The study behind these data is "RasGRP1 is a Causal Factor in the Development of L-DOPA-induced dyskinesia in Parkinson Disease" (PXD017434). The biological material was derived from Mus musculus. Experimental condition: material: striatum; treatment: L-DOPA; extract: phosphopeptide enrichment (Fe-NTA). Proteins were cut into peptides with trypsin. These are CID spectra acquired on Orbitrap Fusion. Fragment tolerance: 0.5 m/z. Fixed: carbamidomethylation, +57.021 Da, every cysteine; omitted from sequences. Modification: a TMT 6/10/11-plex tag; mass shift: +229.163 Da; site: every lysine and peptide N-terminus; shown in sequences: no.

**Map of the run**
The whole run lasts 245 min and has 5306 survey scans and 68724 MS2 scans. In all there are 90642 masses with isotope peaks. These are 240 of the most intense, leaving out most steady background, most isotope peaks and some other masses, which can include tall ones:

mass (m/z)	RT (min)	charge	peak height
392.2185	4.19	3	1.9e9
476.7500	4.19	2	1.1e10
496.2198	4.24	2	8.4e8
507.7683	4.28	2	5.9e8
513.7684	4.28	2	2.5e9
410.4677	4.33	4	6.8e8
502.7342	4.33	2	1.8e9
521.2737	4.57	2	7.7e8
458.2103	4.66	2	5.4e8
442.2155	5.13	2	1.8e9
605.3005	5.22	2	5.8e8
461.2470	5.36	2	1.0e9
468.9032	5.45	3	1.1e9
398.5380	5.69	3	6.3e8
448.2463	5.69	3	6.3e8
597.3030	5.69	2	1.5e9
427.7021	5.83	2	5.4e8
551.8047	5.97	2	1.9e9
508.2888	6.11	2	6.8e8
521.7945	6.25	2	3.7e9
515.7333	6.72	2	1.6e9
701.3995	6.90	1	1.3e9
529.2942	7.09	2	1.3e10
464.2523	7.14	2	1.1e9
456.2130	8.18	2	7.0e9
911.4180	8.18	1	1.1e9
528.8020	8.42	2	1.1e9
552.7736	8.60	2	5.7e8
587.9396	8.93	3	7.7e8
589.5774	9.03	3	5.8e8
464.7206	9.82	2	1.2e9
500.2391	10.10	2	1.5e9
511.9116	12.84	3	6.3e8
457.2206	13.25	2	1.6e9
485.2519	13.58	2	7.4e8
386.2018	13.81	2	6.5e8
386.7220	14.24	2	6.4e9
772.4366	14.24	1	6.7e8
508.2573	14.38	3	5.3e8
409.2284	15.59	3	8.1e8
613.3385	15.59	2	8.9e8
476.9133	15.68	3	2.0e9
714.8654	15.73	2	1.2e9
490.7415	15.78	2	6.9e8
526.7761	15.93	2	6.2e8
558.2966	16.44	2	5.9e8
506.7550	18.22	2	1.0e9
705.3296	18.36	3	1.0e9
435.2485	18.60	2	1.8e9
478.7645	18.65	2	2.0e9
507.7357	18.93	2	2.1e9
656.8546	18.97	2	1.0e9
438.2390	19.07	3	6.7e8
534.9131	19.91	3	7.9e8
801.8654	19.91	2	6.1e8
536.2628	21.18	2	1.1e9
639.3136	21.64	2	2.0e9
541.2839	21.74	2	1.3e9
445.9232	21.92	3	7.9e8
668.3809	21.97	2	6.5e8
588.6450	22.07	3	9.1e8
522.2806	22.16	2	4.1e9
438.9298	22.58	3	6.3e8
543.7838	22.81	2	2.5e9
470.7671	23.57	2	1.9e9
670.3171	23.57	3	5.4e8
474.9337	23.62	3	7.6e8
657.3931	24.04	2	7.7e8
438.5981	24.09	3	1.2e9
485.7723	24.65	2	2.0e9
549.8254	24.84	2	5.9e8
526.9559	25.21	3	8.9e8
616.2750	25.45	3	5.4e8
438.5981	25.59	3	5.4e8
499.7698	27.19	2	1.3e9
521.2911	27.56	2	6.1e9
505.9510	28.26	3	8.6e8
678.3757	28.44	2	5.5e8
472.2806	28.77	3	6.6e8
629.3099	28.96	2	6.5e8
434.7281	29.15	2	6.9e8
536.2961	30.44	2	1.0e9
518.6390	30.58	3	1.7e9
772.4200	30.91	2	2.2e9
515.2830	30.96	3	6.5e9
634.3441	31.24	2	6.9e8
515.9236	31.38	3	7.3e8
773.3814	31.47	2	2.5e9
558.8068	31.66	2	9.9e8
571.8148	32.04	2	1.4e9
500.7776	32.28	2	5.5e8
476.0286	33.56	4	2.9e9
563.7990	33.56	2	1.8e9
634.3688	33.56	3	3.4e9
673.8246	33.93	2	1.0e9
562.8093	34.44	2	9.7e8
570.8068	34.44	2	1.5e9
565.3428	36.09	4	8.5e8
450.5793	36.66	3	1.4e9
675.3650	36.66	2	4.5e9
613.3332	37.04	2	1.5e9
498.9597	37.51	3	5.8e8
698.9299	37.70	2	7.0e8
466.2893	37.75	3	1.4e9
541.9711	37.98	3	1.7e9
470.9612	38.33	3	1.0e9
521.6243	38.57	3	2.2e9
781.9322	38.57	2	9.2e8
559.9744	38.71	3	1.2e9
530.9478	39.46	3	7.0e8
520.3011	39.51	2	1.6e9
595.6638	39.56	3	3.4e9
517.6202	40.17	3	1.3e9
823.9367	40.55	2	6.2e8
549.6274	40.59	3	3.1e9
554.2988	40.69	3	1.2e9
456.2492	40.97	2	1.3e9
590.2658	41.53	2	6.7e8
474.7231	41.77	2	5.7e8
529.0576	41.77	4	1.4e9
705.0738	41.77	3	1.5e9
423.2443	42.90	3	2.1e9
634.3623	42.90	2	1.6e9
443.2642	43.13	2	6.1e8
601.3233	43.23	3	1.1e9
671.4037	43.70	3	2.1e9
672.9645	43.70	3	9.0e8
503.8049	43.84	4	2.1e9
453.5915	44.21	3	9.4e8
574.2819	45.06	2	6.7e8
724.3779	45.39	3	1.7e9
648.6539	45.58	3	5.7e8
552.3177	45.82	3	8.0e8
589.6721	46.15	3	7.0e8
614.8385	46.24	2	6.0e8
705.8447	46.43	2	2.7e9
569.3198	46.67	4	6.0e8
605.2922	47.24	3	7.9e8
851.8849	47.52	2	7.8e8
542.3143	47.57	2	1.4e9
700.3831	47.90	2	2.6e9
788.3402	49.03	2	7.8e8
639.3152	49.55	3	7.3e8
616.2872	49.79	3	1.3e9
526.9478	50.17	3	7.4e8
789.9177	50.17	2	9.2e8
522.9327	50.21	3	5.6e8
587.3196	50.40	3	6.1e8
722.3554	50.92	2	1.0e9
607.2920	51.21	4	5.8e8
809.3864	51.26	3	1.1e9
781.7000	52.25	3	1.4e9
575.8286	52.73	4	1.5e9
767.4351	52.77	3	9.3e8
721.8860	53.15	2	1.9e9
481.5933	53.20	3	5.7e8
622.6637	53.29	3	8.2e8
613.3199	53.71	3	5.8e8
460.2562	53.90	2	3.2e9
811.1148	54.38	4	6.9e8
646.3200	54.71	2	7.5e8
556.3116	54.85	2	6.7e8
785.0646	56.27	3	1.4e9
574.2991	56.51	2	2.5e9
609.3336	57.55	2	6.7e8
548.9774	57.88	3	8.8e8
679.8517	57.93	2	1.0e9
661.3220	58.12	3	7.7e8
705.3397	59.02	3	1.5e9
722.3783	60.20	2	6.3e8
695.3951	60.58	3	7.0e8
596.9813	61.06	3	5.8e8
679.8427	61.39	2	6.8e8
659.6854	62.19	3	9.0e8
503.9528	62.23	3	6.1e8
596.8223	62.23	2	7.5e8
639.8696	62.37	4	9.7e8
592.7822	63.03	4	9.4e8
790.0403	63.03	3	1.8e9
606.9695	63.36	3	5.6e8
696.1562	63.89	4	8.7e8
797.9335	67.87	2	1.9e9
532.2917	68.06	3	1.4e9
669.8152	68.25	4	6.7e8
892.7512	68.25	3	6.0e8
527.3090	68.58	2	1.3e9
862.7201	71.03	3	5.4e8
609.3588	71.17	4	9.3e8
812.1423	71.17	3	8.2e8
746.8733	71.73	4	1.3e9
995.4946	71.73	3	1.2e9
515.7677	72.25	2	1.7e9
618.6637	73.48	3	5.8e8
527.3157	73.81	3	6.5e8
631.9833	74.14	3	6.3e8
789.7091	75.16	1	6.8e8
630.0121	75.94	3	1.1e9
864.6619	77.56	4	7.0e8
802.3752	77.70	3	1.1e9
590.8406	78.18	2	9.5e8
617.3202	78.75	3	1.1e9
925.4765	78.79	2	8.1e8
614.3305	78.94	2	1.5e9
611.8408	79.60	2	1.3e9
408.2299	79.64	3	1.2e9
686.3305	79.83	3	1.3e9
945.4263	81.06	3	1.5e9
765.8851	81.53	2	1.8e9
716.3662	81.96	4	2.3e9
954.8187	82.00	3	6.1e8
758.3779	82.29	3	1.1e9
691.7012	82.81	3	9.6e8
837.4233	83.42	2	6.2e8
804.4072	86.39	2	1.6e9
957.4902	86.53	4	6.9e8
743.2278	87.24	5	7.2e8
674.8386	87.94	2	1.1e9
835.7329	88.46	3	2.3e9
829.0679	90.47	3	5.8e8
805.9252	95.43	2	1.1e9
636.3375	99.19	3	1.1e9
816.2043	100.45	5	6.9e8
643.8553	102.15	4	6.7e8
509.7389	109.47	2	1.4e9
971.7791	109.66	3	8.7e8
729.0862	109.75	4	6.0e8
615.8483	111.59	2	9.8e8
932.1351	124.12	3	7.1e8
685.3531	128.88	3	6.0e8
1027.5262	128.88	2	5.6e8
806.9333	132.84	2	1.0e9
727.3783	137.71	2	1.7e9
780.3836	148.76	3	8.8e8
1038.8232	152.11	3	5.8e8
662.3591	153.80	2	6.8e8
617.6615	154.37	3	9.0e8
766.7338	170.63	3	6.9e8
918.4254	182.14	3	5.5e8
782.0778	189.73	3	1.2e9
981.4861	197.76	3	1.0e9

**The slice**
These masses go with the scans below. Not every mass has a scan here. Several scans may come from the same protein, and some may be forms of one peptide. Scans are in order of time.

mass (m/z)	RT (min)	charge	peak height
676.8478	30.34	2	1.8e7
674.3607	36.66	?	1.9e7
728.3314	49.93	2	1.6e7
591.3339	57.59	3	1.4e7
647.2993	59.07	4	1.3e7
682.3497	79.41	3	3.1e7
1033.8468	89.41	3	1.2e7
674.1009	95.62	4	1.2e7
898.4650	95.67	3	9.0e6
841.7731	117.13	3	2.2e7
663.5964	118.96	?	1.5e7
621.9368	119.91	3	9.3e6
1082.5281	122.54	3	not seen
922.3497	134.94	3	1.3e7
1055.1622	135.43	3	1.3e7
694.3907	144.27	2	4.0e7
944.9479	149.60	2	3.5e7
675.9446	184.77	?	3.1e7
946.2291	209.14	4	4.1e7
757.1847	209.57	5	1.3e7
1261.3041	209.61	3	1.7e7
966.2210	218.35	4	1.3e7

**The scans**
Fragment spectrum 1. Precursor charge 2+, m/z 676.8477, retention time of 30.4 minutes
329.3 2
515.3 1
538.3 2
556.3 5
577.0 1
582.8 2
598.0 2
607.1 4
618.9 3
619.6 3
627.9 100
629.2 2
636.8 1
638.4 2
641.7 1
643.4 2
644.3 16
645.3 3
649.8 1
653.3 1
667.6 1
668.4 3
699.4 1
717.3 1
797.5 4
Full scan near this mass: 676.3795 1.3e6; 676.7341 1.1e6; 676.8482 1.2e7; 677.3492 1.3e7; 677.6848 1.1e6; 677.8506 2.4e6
Labelled peaks: none made
Possible sequences: unidentified

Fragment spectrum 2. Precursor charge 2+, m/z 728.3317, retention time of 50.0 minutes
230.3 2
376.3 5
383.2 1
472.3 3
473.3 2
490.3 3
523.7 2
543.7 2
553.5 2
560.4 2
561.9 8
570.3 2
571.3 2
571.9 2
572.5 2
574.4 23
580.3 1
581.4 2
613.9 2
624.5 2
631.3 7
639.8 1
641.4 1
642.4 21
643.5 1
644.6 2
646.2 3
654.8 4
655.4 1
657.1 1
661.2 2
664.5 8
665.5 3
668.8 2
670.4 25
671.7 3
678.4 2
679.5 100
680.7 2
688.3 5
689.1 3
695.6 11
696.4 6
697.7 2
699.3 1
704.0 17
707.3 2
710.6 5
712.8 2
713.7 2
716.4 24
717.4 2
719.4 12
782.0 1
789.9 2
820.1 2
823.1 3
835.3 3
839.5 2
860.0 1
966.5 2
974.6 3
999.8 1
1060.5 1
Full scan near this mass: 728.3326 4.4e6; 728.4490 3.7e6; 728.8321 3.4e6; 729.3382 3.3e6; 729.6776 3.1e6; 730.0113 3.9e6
Labelled peaks: none made
Possible sequences: not identified

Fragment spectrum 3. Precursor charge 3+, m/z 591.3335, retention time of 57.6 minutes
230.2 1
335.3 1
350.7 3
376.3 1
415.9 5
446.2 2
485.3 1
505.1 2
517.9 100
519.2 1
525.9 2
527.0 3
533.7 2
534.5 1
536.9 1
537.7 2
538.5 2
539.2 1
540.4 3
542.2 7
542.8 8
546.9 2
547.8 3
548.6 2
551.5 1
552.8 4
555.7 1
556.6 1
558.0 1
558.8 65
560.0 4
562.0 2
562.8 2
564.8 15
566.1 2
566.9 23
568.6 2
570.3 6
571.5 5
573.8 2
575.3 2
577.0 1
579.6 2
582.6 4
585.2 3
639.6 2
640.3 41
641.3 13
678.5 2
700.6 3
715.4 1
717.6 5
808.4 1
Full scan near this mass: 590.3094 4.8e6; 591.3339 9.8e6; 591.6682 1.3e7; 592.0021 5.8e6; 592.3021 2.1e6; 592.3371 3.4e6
Labelled peaks:
446.2 → y4
640.3 → y6 +PP
700.6 → b2 +LK
350.7 → b2²⁺
566.9 → b6²⁺
517.9 → b6-H3PO4²⁺
558.8 → parent-H3PO4³⁺
641.3 → y6 iso1
Possible sequences: {"LKPPGT[+79.9663]PPPSSR": 0.90}

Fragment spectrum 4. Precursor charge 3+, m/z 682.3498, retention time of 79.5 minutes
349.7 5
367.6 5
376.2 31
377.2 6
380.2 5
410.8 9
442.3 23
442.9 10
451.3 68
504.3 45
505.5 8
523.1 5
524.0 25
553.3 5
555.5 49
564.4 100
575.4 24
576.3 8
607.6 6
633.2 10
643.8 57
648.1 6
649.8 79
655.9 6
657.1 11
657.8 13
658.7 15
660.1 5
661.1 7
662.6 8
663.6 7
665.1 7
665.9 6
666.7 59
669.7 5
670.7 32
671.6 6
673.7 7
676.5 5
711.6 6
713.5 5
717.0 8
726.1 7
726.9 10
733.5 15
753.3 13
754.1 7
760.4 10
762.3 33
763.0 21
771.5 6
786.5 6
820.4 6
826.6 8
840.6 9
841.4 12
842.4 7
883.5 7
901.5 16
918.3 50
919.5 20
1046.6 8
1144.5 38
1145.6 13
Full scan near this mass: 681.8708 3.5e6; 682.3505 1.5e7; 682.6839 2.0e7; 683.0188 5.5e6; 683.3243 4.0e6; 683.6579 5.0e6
Labelled peaks:
376.2 → y1 +K
504.3 → y2 +Q
575.4 → y3 +A
733.5 → y5 +GT
901.5 → y7 +PA
451.3 → y7²⁺
564.4 → y9²⁺ +PE
726.1 → y12²⁺ +PPE
918.3 → b6
1144.5 → b8 +PE
657.1 → b10²⁺ +PA
442.3 → y7-H2O²⁺
717.0 → y12-H2O²⁺
760.4 → y13-H3PO4²⁺
820.4 → b6-H3PO4
1046.6 → b8-H3PO4
524.0 → b8-H3PO4²⁺
726.9 → b12-H2O²⁺
762.3 → b13-H2O²⁺
649.8 → parent-H3PO4³⁺
377.2 → y1 iso1
576.3 → y3 iso1
919.5 → b6 iso1
1145.6 → b8 iso1
Possible sequences: {"TPS[+79.9663]PPEPEPAGTAQK": 0.95}

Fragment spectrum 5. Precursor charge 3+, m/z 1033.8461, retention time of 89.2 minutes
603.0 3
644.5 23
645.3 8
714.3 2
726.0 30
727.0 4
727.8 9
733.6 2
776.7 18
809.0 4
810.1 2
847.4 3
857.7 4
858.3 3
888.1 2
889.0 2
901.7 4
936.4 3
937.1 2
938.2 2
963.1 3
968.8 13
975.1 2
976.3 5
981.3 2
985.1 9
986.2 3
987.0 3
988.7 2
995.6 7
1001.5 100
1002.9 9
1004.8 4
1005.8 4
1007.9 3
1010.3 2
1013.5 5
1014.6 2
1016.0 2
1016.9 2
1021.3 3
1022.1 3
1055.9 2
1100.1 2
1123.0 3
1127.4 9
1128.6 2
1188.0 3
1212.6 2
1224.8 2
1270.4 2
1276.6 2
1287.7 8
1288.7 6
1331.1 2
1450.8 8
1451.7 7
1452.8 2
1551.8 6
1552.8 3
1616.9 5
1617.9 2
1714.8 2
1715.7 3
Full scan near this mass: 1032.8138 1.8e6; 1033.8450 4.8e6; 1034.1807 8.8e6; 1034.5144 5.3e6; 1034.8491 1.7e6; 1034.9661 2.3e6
Labelled peaks:
901.7 → y7
1450.8 → y12
726.0 → y12²⁺
1714.8 → y14 +PS[+79.9663]
847.4 → b6
603.0 → b7²⁺ +K
1013.5 → y8-NH3
1616.9 → y14-H3PO4
809.0 → y14-H3PO4²⁺
1287.7 → b8-H3PO4
644.5 → b8-H3PO4²⁺
1551.8 → b10-H3PO4
776.7 → b10-H3PO4²⁺
938.2 → b13-H3PO4²⁺
1127.4 → y16²⁺ or y9
1001.5 → parent-H3PO4³⁺
1014.6 → y8-NH3 iso1
1288.7 → b8-H3PO4 iso1
1451.7 → y12 iso1
1552.8 → b10-H3PO4 iso1
Possible sequences: {"TSNSVEKT[+79.9663]PS[+79.9663]PPEPEPAGTAQK": 0.85}

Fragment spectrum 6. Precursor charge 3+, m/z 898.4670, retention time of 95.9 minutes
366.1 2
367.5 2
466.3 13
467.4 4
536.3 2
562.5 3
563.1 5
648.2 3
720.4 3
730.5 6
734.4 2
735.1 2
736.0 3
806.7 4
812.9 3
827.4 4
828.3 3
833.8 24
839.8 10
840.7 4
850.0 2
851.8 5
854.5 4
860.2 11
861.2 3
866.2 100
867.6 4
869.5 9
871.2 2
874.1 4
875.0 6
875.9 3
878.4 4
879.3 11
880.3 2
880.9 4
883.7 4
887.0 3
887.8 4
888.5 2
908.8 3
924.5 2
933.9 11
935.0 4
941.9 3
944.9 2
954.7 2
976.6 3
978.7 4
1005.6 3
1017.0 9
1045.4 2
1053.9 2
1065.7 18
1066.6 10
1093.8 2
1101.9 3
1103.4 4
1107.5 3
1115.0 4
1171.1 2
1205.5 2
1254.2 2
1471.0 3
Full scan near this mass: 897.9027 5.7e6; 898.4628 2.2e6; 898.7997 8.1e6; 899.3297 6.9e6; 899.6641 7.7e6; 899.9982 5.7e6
Labelled peaks:
466.3 → y4
730.5 → y6 +PS[+79.9663]
720.4 → y12²⁺
1471.0 → b10
736.0 → b10²⁺
879.3 → y7-H2O
867.6 → b4-NH3
933.9 → b14-H3PO4²⁺
1065.7 → b16-H3PO4²⁺
866.2 → parent-H3PO4³⁺
467.4 → y4 iso1
Possible sequences: {"KPLSVSPSTDGLRS[+79.9663]PS[+79.9663]PPPR": 0.90}

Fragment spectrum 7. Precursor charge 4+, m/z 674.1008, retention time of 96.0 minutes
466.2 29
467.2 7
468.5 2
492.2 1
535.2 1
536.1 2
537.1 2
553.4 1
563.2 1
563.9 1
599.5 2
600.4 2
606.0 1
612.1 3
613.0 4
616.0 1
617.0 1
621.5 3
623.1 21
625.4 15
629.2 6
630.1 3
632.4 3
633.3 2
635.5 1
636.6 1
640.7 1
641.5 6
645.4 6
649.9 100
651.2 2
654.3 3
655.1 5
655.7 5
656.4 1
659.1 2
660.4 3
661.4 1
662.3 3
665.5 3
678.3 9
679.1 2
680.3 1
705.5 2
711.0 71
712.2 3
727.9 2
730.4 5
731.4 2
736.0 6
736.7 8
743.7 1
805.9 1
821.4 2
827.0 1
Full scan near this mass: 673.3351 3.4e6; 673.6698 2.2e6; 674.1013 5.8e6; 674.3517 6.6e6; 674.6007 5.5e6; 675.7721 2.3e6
The same neutral mass as scan 6, in a different charge state and at about the same time. The peaks in common include scan 6's b10²⁺, y4 and y6.
Labelled peaks:
466.2 → y4
730.4 → y6 +PS[+79.9663]
678.3 → b9²⁺
736.0 → b10²⁺ +D
632.4 → y6-H3PO4
623.1 → b14-H3PO4³⁺
711.0 → b16-H3PO4³⁺
649.9 → parent-H3PO4⁴⁺
467.2 → y4 iso1
731.4 → y6 iso1
Possible sequences: {"KPLSVSPSTDGLRS[+79.9663]PS[+79.9663]PPPR": 0.75, "KPLSVS[+79.9663]PSTDGLRSPS[+79.9663]PPPR": 0.05}

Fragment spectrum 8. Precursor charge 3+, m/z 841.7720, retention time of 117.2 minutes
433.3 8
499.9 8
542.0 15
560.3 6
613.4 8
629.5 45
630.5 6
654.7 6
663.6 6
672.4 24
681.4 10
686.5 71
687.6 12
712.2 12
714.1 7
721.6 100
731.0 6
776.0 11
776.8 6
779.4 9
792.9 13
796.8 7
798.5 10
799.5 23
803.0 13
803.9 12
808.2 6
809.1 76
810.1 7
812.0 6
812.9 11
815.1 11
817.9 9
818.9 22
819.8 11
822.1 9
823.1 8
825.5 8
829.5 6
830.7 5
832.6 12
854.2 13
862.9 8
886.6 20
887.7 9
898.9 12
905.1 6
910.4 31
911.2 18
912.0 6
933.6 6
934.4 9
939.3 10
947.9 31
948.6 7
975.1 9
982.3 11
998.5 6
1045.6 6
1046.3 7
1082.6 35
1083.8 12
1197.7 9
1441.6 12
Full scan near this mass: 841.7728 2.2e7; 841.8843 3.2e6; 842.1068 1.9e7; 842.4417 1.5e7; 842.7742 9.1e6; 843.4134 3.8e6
Labelled peaks:
433.3 → y2 +GK
629.5 → y4 +PV
686.5 → y5 +G
799.5 → y6 +I
886.6 → y7 +S
1082.6 → y9 +PV
542.0 → y9²⁺
1197.7 → y10 +D
714.1 → y12²⁺ +QT
998.5 → b6
499.9 → b6²⁺
613.4 → b8²⁺ +VQ
1441.6 → b10 +TD
721.6 → b10²⁺
947.9 → b15²⁺
1046.3 → b17²⁺ +PV
672.4 → b10-H3PO4²⁺
910.4 → b14-H2O²⁺
898.9 → b15-H3PO4²⁺
809.1 → parent-H3PO4³⁺
630.5 → y4 iso1
687.6 → y5 iso1
887.7 → y7 iso1
1083.8 → y9 iso1
Possible sequences: {"RMS[+79.9663]DAQVQTDPVSIGPVGK": 0.75, "RMSDAQVQT[+79.9663]DPVSIGPVGK": 0.25}

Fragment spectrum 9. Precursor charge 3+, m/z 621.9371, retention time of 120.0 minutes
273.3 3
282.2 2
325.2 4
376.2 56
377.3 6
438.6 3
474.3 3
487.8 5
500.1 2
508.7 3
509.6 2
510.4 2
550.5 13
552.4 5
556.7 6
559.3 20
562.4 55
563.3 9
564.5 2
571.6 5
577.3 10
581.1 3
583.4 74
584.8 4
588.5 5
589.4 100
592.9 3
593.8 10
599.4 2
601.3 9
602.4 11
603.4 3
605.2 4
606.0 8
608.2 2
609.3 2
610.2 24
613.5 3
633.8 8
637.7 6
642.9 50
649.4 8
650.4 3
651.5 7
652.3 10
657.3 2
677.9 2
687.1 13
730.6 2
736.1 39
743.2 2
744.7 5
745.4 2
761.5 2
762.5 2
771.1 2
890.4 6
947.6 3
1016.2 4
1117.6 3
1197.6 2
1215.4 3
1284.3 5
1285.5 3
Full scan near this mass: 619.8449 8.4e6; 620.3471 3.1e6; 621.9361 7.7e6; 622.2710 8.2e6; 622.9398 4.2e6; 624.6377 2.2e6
Labelled peaks:
376.2 → y1 +K
562.4 → y2 +W
649.4 → y3 +S
487.8 → y6²⁺ +GS[+79.9663]T
552.4 → y7²⁺ +E
633.8 → y8²⁺ +Y
761.5 → b5
890.4 → b6 +E
474.3 → b7²⁺ +G
1215.4 → b9 +S[+79.9663]T
608.2 → b9²⁺
584.8 → y8-H3PO4²⁺
613.5 → y9-H3PO4²⁺
500.1 → b4-H3PO4
743.2 → b5-H2O
508.7 → b8-H3PO4²⁺
1117.6 → b9-H3PO4
559.3 → b9-H3PO4²⁺
642.9 → b10-H2O²⁺
736.1 → b11-H2O²⁺
589.4 → parent-H3PO4³⁺
377.3 → y1 iso1
563.3 → y2 iso1
650.4 → y3 iso1
Possible sequences: {"SGS[+79.9663]GYEGS[+79.9663]TSWK": 0.60, "S[+79.9663]GSGYEGS[+79.9663]TSWK": 0.30}

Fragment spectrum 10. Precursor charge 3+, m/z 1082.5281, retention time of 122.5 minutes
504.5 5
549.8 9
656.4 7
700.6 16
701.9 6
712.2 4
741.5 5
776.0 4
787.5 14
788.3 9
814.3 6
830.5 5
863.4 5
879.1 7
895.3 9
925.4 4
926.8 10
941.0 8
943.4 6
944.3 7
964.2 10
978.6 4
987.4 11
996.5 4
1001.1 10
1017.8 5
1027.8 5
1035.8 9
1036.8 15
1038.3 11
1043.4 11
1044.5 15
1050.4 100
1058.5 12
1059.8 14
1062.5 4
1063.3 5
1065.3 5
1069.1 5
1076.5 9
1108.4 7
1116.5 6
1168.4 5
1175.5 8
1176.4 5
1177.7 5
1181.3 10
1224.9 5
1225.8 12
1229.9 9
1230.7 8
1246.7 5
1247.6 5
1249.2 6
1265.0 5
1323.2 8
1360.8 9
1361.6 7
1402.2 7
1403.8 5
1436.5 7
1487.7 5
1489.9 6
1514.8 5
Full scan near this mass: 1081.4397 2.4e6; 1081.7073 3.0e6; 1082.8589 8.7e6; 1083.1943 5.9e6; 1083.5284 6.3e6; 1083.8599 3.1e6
Labelled peaks:
700.6 → y6
787.5 → y7 +S
1076.5 → y9 +CE
1175.5 → y10 +V
1246.7 → y11 +A
1360.8 → y12 +N
1489.9 → y13 +E
1017.8 → b5
656.4 → b7²⁺ +T[+79.9663]L
879.1 → b12²⁺
943.4 → b13²⁺ +E
1035.8 → b15²⁺ +NA
1229.9 → b18²⁺ +VCE
1058.5 → y9-H2O
987.4 → b15-H3PO4²⁺
1036.8 → b16-H3PO4²⁺
1116.5 → b17-H3PO4²⁺
1181.3 → b18-H3PO4²⁺
1224.9 → b19-H3PO4²⁺
1050.4 → parent-H3PO4³⁺
1176.4 → y10 iso1
1247.6 → y11 iso1
1361.6 → y12 iso1
Possible sequences: {"SVKEDT[+79.9663]LSTGAEENAVCESPVETVR": 0.35, "SVKEDTLS[+79.9663]TGAEENAVCESPVETVR": 0.30, "SVKEDTLST[+79.9663]GAEENAVCESPVETVR": 0.20, "S[+79.9663]VKEDTLSTGAEENAVCESPVETVR": 0.10}

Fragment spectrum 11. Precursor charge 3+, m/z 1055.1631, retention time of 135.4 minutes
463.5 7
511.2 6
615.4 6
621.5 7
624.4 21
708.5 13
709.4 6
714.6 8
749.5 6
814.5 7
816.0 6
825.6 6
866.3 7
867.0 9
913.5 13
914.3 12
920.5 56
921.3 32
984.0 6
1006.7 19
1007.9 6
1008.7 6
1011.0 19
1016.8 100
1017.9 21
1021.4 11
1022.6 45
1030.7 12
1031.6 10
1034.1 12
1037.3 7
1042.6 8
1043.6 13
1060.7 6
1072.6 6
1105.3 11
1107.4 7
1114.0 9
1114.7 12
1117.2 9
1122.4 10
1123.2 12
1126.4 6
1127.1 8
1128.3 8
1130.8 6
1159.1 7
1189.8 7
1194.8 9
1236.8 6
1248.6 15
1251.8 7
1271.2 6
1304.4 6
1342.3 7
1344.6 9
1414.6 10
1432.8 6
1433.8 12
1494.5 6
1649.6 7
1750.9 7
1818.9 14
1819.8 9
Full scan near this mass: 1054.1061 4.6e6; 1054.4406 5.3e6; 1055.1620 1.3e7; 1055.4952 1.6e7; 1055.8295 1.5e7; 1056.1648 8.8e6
Labelled peaks:
621.5 → y4
708.5 → y5 +S
920.5 → y7 +PD
1021.4 → y8 +T
511.2 → y8²⁺
624.4 → y10²⁺ +PE
1414.6 → y11 +S[+79.9663]
814.5 → b5
913.5 → b6 +V
1060.7 → b7 +F
1432.8 → b11
749.5 → y12-H2O²⁺
1042.6 → b7-H2O
1344.6 → b10-NH3
816.0 → b13-H2O²⁺
1818.9 → b15-H3PO4
1342.3 → b23-H2O²⁺
1043.6 → y18-H2O²⁺ or b7-NH3
1114.0 → b18-H2O²⁺ or b18-NH3²⁺
1122.4 → b18²⁺ or b19-H3PO4²⁺
1022.6 → parent-H3PO4³⁺
921.3 → y7 iso1
1819.8 → b15-H3PO4 iso1
Possible sequences: {"QSQIQVFEDGADTTS[+79.9663]PETPDSSASK": 0.60, "QSQIQVFEDGADT[+79.9663]TSPETPDSSASK": 0.25, "QSQIQVFEDGADTT[+79.9663]SPETPDSSASK": 0.10}

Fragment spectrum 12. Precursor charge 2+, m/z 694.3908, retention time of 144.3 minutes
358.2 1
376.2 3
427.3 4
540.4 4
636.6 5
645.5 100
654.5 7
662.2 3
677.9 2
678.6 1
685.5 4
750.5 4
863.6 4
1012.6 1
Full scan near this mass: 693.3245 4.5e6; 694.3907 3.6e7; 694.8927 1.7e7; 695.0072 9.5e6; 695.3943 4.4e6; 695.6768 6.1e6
Labelled peaks:
376.2 → y1 +K
636.6 → y3 +FL
750.5 → y5 +GG
863.6 → y6 +L
427.3 → b2-H3PO4
540.4 → b3-H3PO4
654.5 → b5-H3PO4
645.5 → parent-H3PO4²⁺
685.5 → parent-H2O²⁺
Possible sequences: {"QS[+79.9663]LGGFLK": 0.99}

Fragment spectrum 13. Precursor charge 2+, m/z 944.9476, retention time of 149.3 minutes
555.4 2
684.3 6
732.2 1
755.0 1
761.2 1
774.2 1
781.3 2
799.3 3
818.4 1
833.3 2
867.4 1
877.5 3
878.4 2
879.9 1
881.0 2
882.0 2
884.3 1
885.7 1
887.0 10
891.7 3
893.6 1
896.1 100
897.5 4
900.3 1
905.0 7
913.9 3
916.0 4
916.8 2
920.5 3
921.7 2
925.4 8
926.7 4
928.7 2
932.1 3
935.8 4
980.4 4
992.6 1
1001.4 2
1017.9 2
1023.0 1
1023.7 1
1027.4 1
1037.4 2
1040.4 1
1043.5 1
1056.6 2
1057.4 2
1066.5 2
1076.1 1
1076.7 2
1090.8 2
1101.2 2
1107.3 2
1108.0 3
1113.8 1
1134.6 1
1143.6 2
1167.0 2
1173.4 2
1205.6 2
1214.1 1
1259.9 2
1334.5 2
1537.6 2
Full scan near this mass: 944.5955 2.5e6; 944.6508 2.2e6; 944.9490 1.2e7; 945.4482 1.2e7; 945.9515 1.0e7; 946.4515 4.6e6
Labelled peaks:
555.4 → y5
684.3 → y6 +E
799.3 → y7 +D
1205.6 → b9
781.3 → y7-H2O
897.5 → y8-NH3
877.5 → b7-H3PO4
896.1 → parent-H3PO4²⁺
935.8 → parent-H2O²⁺
878.4 → b7-H3PO4 iso1
Possible sequences: {"TSFS[+79.9663]VGSDDELGPIR": 0.45, "TS[+79.9663]FSVGSDDELGPIR": 0.30, "T[+79.9663]SFSVGSDDELGPIR": 0.10}

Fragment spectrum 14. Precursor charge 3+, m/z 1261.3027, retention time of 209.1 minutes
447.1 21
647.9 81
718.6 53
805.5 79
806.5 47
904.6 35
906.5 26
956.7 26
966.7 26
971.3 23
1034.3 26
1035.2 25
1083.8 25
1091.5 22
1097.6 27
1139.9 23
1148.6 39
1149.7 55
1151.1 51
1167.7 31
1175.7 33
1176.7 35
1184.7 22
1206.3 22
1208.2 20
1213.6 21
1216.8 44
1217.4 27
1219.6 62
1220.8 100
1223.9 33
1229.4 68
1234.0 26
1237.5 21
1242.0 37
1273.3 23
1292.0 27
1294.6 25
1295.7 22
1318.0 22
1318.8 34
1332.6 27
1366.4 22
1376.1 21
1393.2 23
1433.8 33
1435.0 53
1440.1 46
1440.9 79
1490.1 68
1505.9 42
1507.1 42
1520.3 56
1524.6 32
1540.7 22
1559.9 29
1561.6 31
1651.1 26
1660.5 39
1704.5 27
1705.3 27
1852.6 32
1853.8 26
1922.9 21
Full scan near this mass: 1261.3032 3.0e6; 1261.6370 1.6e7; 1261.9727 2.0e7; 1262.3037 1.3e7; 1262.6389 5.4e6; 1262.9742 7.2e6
Labelled peaks:
718.6 → y5
805.5 → y6 +S
904.6 → y7 +V
1148.6 → y9 +DE
1219.6 → y10 +A
1332.6 → y11 +L
1433.8 → y12 +T
1292.0 → y22²⁺
1139.9 → b19²⁺
1318.0 → b23²⁺
956.7 → y17-H3PO4²⁺
1294.6 → b11-H2O
1540.7 → b13-H2O
1922.9 → b16-NH3
1034.3 → b18-H3PO4²⁺
1176.7 → b21-H3PO4²⁺
1216.8 → b21-H2O²⁺
1273.3 → b22-H2O²⁺
1440.1 → b25²⁺ or b26-H3PO4²⁺
806.5 → y6 iso1
Possible sequences: {"HLSNVSSTGSIDMVDS[+79.9663]PQLATLADEVSASLAK": 0.60, "HLSNVSSTGS[+79.9663]IDMVDSPQLATLADEVSASLAK": 0.05, "HLS[+79.9663]NVSSTGSIDMVDSPQLATLADEVSASLAK": 0.05, "HLSNVS[+79.9663]STGSIDMVDSPQLATLADEVSASLAK": 0.05}

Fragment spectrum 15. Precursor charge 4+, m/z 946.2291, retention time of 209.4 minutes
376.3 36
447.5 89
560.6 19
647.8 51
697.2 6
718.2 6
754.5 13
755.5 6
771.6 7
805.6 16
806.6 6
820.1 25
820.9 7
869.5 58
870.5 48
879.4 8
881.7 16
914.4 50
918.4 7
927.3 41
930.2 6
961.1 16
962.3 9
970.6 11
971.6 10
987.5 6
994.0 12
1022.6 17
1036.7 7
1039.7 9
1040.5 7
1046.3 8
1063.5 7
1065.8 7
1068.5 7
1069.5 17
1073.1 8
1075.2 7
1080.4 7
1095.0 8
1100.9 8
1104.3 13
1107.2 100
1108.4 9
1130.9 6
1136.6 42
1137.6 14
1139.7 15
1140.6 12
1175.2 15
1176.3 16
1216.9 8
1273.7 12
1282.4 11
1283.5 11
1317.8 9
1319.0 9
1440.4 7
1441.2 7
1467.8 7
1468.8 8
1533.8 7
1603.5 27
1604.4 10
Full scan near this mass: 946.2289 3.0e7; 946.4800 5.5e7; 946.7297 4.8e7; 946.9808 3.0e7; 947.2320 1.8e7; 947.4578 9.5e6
Labelled peaks:
376.3 → y1 +K
447.5 → y2 +A
560.6 → y3 +L
647.8 → y4 +S
805.6 → y6 +SA
1073.1 → y19²⁺
697.2 → b11²⁺
754.5 → b12²⁺ +D
820.1 → b13²⁺ +M
869.5 → b14²⁺ +V
927.3 → b15²⁺ +D
1139.7 → b19²⁺
1175.2 → b20²⁺ +A
1282.4 → b22²⁺ +TL
1317.8 → b23²⁺ +A
820.9 → b14-H3PO4²⁺
1216.9 → b21-H2O²⁺
1440.4 → b26-H3PO4²⁺
806.6 → y6 iso1
Possible sequences: {"HLSNVSSTGS[+79.9663]IDMVDSPQLATLADEVSASLAK": 0.30, "HLSNVSS[+79.9663]TGSIDMVDSPQLATLADEVSASLAK": 0.20, "HLSNVS[+79.9663]STGSIDMVDSPQLATLADEVSASLAK": 0.20, "HLS[+79.9663]NVSSTGSIDMVDSPQLATLADEVSASLAK": 0.15}

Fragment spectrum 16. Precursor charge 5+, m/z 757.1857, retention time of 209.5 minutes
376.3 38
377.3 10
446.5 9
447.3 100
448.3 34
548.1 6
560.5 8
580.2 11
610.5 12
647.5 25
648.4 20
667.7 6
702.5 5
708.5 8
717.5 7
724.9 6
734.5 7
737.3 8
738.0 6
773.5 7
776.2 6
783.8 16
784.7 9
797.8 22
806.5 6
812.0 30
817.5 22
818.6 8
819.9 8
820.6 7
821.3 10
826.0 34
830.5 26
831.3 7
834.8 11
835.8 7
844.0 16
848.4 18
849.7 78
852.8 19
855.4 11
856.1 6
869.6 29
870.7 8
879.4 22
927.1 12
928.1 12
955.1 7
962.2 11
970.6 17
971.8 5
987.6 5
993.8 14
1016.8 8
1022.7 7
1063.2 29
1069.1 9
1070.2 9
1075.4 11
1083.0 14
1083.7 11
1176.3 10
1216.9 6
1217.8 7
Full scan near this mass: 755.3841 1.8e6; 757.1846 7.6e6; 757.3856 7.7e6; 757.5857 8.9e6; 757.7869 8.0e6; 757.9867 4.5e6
Labelled peaks:
376.3 → y1 +K
447.3 → y2 +A
560.5 → y3 +L
647.5 → y4 +S
610.5 → y10²⁺
717.5 → y12²⁺ +TL
819.9 → b13²⁺
869.6 → b14²⁺ +V
927.1 → b15²⁺ +D
970.6 → b16²⁺ +S
1083.0 → b18²⁺ +PQ
820.6 → b14-H3PO4²⁺
377.3 → y1 iso1
448.3 → y2 iso1
Possible sequences: {"HLSNVSSTGS[+79.9663]IDMVDSPQLATLADEVSASLAK": 0.20, "HLSNVSS[+79.9663]TGSIDMVDSPQLATLADEVSASLAK": 0.20, "HLSNVS[+79.9663]STGSIDMVDSPQLATLADEVSASLAK": 0.15, "HLSNVSST[+79.9663]GSIDMVDSPQLATLADEVSASLAK": 0.15}

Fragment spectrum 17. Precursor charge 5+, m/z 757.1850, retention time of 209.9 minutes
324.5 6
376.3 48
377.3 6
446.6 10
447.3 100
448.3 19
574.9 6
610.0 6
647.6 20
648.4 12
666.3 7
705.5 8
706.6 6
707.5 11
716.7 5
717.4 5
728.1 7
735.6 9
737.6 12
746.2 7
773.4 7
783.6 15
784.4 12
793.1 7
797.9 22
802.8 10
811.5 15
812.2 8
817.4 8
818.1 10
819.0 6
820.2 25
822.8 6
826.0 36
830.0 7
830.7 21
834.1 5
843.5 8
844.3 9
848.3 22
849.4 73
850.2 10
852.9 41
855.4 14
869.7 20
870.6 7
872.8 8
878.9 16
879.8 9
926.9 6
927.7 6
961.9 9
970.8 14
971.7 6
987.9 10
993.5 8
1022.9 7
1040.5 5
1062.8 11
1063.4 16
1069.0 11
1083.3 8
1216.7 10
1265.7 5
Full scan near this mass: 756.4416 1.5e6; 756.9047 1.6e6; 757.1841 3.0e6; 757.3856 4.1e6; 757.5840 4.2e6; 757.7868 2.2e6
Labelled peaks:
376.3 → y1 +K
447.3 → y2 +A
647.6 → y4 +SL
574.9 → y9²⁺
1022.9 → y18²⁺
869.7 → b14²⁺
926.9 → b15²⁺ +D
970.8 → b16²⁺ +S
1083.3 → b18²⁺ +PQ
849.4 → b6-H2O
705.5 → b12-H3PO4²⁺
1216.7 → b21-H2O²⁺
820.2 → b13²⁺ or b14-H3PO4²⁺
737.6 → parent-H3PO4⁵⁺
377.3 → y1 iso1
448.3 → y2 iso1
Possible sequences: {"HLSNVSSTGS[+79.9663]IDMVDSPQLATLADEVSASLAK": 0.30, "HLSNVSS[+79.9663]TGSIDMVDSPQLATLADEVSASLAK": 0.15, "HLSNVSST[+79.9663]GSIDMVDSPQLATLADEVSASLAK": 0.15, "HLSNVS[+79.9663]STGSIDMVDSPQLATLADEVSASLAK": 0.10}

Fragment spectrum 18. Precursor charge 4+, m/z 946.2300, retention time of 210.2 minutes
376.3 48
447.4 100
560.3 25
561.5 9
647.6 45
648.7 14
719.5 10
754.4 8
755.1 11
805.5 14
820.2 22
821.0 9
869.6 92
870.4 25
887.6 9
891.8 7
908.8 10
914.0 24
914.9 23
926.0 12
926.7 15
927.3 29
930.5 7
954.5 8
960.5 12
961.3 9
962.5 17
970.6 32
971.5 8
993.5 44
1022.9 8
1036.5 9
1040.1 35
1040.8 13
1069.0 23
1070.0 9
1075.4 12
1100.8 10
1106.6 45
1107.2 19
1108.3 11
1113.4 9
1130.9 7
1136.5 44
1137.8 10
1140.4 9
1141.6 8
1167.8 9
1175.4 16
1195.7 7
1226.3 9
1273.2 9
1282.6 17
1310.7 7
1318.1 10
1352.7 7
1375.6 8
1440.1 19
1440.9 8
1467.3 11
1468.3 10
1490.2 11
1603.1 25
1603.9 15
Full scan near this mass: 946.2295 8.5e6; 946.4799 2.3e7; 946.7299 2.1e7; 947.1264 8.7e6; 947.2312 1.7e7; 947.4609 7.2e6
Labelled peaks:
376.3 → y1 +K
447.4 → y2 +A
560.3 → y3 +L
647.6 → y4 +S
805.5 → y6 +SA
1022.9 → y18²⁺
1195.7 → y21²⁺ +DMV
954.5 → b7
754.4 → b12²⁺
869.6 → b14²⁺ +MV
970.6 → b16²⁺ +DS
1175.4 → b20²⁺
1282.6 → b22²⁺ +TL
1318.1 → b23²⁺ +A
887.6 → y7-NH3
1273.2 → b22-H2O²⁺
820.2 → b13²⁺ or b14-H3PO4²⁺
1440.1 → b25²⁺ or b26-H3PO4²⁺
561.5 → y3 iso1
648.7 → y4 iso1
Possible sequences: {"HLSNVSSTGS[+79.9663]IDMVDSPQLATLADEVSASLAK": 0.45, "HLSNVSST[+79.9663]GSIDMVDSPQLATLADEVSASLAK": 0.20, "HLSNVSS[+79.9663]TGSIDMVDSPQLATLADEVSASLAK": 0.10, "HLSNVS[+79.9663]STGSIDMVDSPQLATLADEVSASLAK": 0.10}

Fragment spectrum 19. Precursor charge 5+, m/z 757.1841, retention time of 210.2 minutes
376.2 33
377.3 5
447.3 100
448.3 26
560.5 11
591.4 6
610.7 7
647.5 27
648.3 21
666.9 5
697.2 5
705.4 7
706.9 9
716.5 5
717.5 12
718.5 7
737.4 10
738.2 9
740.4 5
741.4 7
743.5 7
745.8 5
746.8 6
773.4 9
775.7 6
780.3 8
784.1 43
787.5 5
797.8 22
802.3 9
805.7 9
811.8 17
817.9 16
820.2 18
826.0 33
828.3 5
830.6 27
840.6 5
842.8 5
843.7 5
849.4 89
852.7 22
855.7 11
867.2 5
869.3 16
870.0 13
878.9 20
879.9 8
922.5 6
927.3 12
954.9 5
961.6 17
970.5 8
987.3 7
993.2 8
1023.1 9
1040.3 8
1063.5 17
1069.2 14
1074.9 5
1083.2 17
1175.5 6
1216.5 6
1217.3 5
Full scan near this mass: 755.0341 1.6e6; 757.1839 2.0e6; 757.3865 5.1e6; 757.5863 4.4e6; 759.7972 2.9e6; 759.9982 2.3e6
Labelled peaks:
376.2 → y1 +K
447.3 → y2 +A
560.5 → y3 +L
647.5 → y4 +S
805.7 → y6 +SA
666.9 → y11²⁺
717.5 → y12²⁺ +T
1023.1 → y18²⁺
780.3 → b5
927.3 → b15²⁺
1083.2 → b18²⁺ +SPQ
787.5 → y6-H2O
849.4 → b6-H2O
591.4 → b10-H3PO4²⁺
705.4 → b12-H3PO4²⁺
961.6 → b16-H2O²⁺
377.3 → y1 iso1
448.3 → y2 iso1
Possible sequences: {"HLSNVSSTGS[+79.9663]IDMVDSPQLATLADEVSASLAK": 0.35, "HLSNVSS[+79.9663]TGSIDMVDSPQLATLADEVSASLAK": 0.25, "HLSNVSST[+79.9663]GSIDMVDSPQLATLADEVSASLAK": 0.20, "HLSNVS[+79.9663]STGSIDMVDSPQLATLADEVSASLAK": 0.10}

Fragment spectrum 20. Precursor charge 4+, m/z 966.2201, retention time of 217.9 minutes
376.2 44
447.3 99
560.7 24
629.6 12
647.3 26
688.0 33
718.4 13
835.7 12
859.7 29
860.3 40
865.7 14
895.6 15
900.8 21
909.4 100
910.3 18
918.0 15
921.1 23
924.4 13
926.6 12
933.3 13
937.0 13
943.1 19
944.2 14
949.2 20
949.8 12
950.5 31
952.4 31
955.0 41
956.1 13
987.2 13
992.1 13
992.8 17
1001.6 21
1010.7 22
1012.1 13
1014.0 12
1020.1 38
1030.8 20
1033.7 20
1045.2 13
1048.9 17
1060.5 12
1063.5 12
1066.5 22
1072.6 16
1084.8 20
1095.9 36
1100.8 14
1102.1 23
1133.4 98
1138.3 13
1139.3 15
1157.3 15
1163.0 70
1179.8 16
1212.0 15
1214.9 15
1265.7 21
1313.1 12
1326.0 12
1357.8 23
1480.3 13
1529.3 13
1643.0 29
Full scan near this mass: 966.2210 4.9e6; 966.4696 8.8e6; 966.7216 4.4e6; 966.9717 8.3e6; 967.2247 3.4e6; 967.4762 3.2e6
Labelled peaks:
376.2 → y1 +K
447.3 → y2 +A
647.3 → y4 +SL
718.4 → y5 +A
1033.7 → y8 +EVS
1072.6 → y19²⁺
1138.3 → y20²⁺ +M
909.4 → b14²⁺
1010.7 → b16²⁺ +DS
1179.8 → b19²⁺ +PQL
1214.9 → b20²⁺ +A
1265.7 → b21²⁺ +T
1357.8 → b23²⁺ +LA
1529.3 → b26²⁺ +DEV
688.0 → b11-H3PO4²⁺
918.0 → b15-H3PO4²⁺
1001.6 → b16-H2O²⁺
1313.1 → b22-H2O²⁺
860.3 → b14-H3PO4²⁺ or b13²⁺
Possible sequences: {"HLSNVS[+79.9663]STGS[+79.9663]IDMVDSPQLATLADEVSASLAK": 0.15, "HLSNVSS[+79.9663]TGS[+79.9663]IDMVDSPQLATLADEVSASLAK": 0.15, "HLS[+79.9663]NVSSTGS[+79.9663]IDMVDSPQLATLADEVSASLAK": 0.10, "HLSNVS[+79.9663]S[+79.9663]TGSIDMVDSPQLATLADEVSASLAK": 0.10}

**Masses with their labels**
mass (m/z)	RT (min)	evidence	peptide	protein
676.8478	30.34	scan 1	no label	-
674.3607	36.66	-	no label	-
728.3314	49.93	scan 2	no label	-
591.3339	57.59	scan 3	LKPPGT[+79.9663]PPPSSR	Ksr2
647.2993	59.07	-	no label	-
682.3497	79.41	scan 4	TPS[+79.9663]PPEPEPAGTAQK	Bcas1
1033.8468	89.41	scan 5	TSNSVEKT[+79.9663]PS[+79.9663]PPEPEPAGTAQK	Bcas1
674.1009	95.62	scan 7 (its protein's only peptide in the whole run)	KPLSVSPSTDGLRS[+79.9663]PS[+79.9663]PPPR (uncertain)	Sorbs2 (or a close relative), if the peptide is right (rests on one peptide)
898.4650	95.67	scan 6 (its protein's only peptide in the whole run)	KPLSVSPSTDGLRS[+79.9663]PS[+79.9663]PPPR	Sorbs2 (or a close relative) (rests on one peptide)
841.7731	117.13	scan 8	RMS[+79.9663]DAQVQTDPVSIGPVGK (site uncertain)	Bcas1
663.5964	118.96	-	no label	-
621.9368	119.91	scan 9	SGS[+79.9663]GYEGS[+79.9663]TSWK (site uncertain)	Clec2l
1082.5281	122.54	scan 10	SVKEDT[+79.9663]LSTGAEENAVCESPVETVR (site uncertain)	Bcas1
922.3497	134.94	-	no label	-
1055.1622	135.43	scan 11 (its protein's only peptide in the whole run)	QSQIQVFEDGADTTS[+79.9663]PETPDSSASK (site uncertain)	Dctn1 (rests on one peptide)
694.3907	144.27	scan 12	QS[+79.9663]LGGFLK	Bcas1
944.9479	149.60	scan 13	TSFS[+79.9663]VGSDDELGPIR (site uncertain)	Arhgap35
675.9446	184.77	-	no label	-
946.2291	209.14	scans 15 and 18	HLSNVSSTGS[+79.9663]IDMVDSPQLATLADEVSASLAK (site uncertain)	Mapt
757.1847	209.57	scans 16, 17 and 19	HLSNVSSTGS[+79.9663]IDMVDSPQLATLADEVSASLAK (site uncertain)	Mapt
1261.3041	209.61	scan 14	HLSNVSSTGSIDMVDS[+79.9663]PQLATLADEVSASLAK (uncertain)	Mapt, if the peptide is right
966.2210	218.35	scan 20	HLSNVS[+79.9663]STGS[+79.9663]IDMVDSPQLATLADEVSASLAK (only a guess)	Mapt, if the peptide is right

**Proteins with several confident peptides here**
- Scans 4, 5, 8, 10 and 12: 5 peptides of Breast carcinoma-amplified sequence 1 homolog (Bcas1, Q80YN3). These scans cover residues 425-449, 516-537, 600-607 and 613-631 of its 633 residues.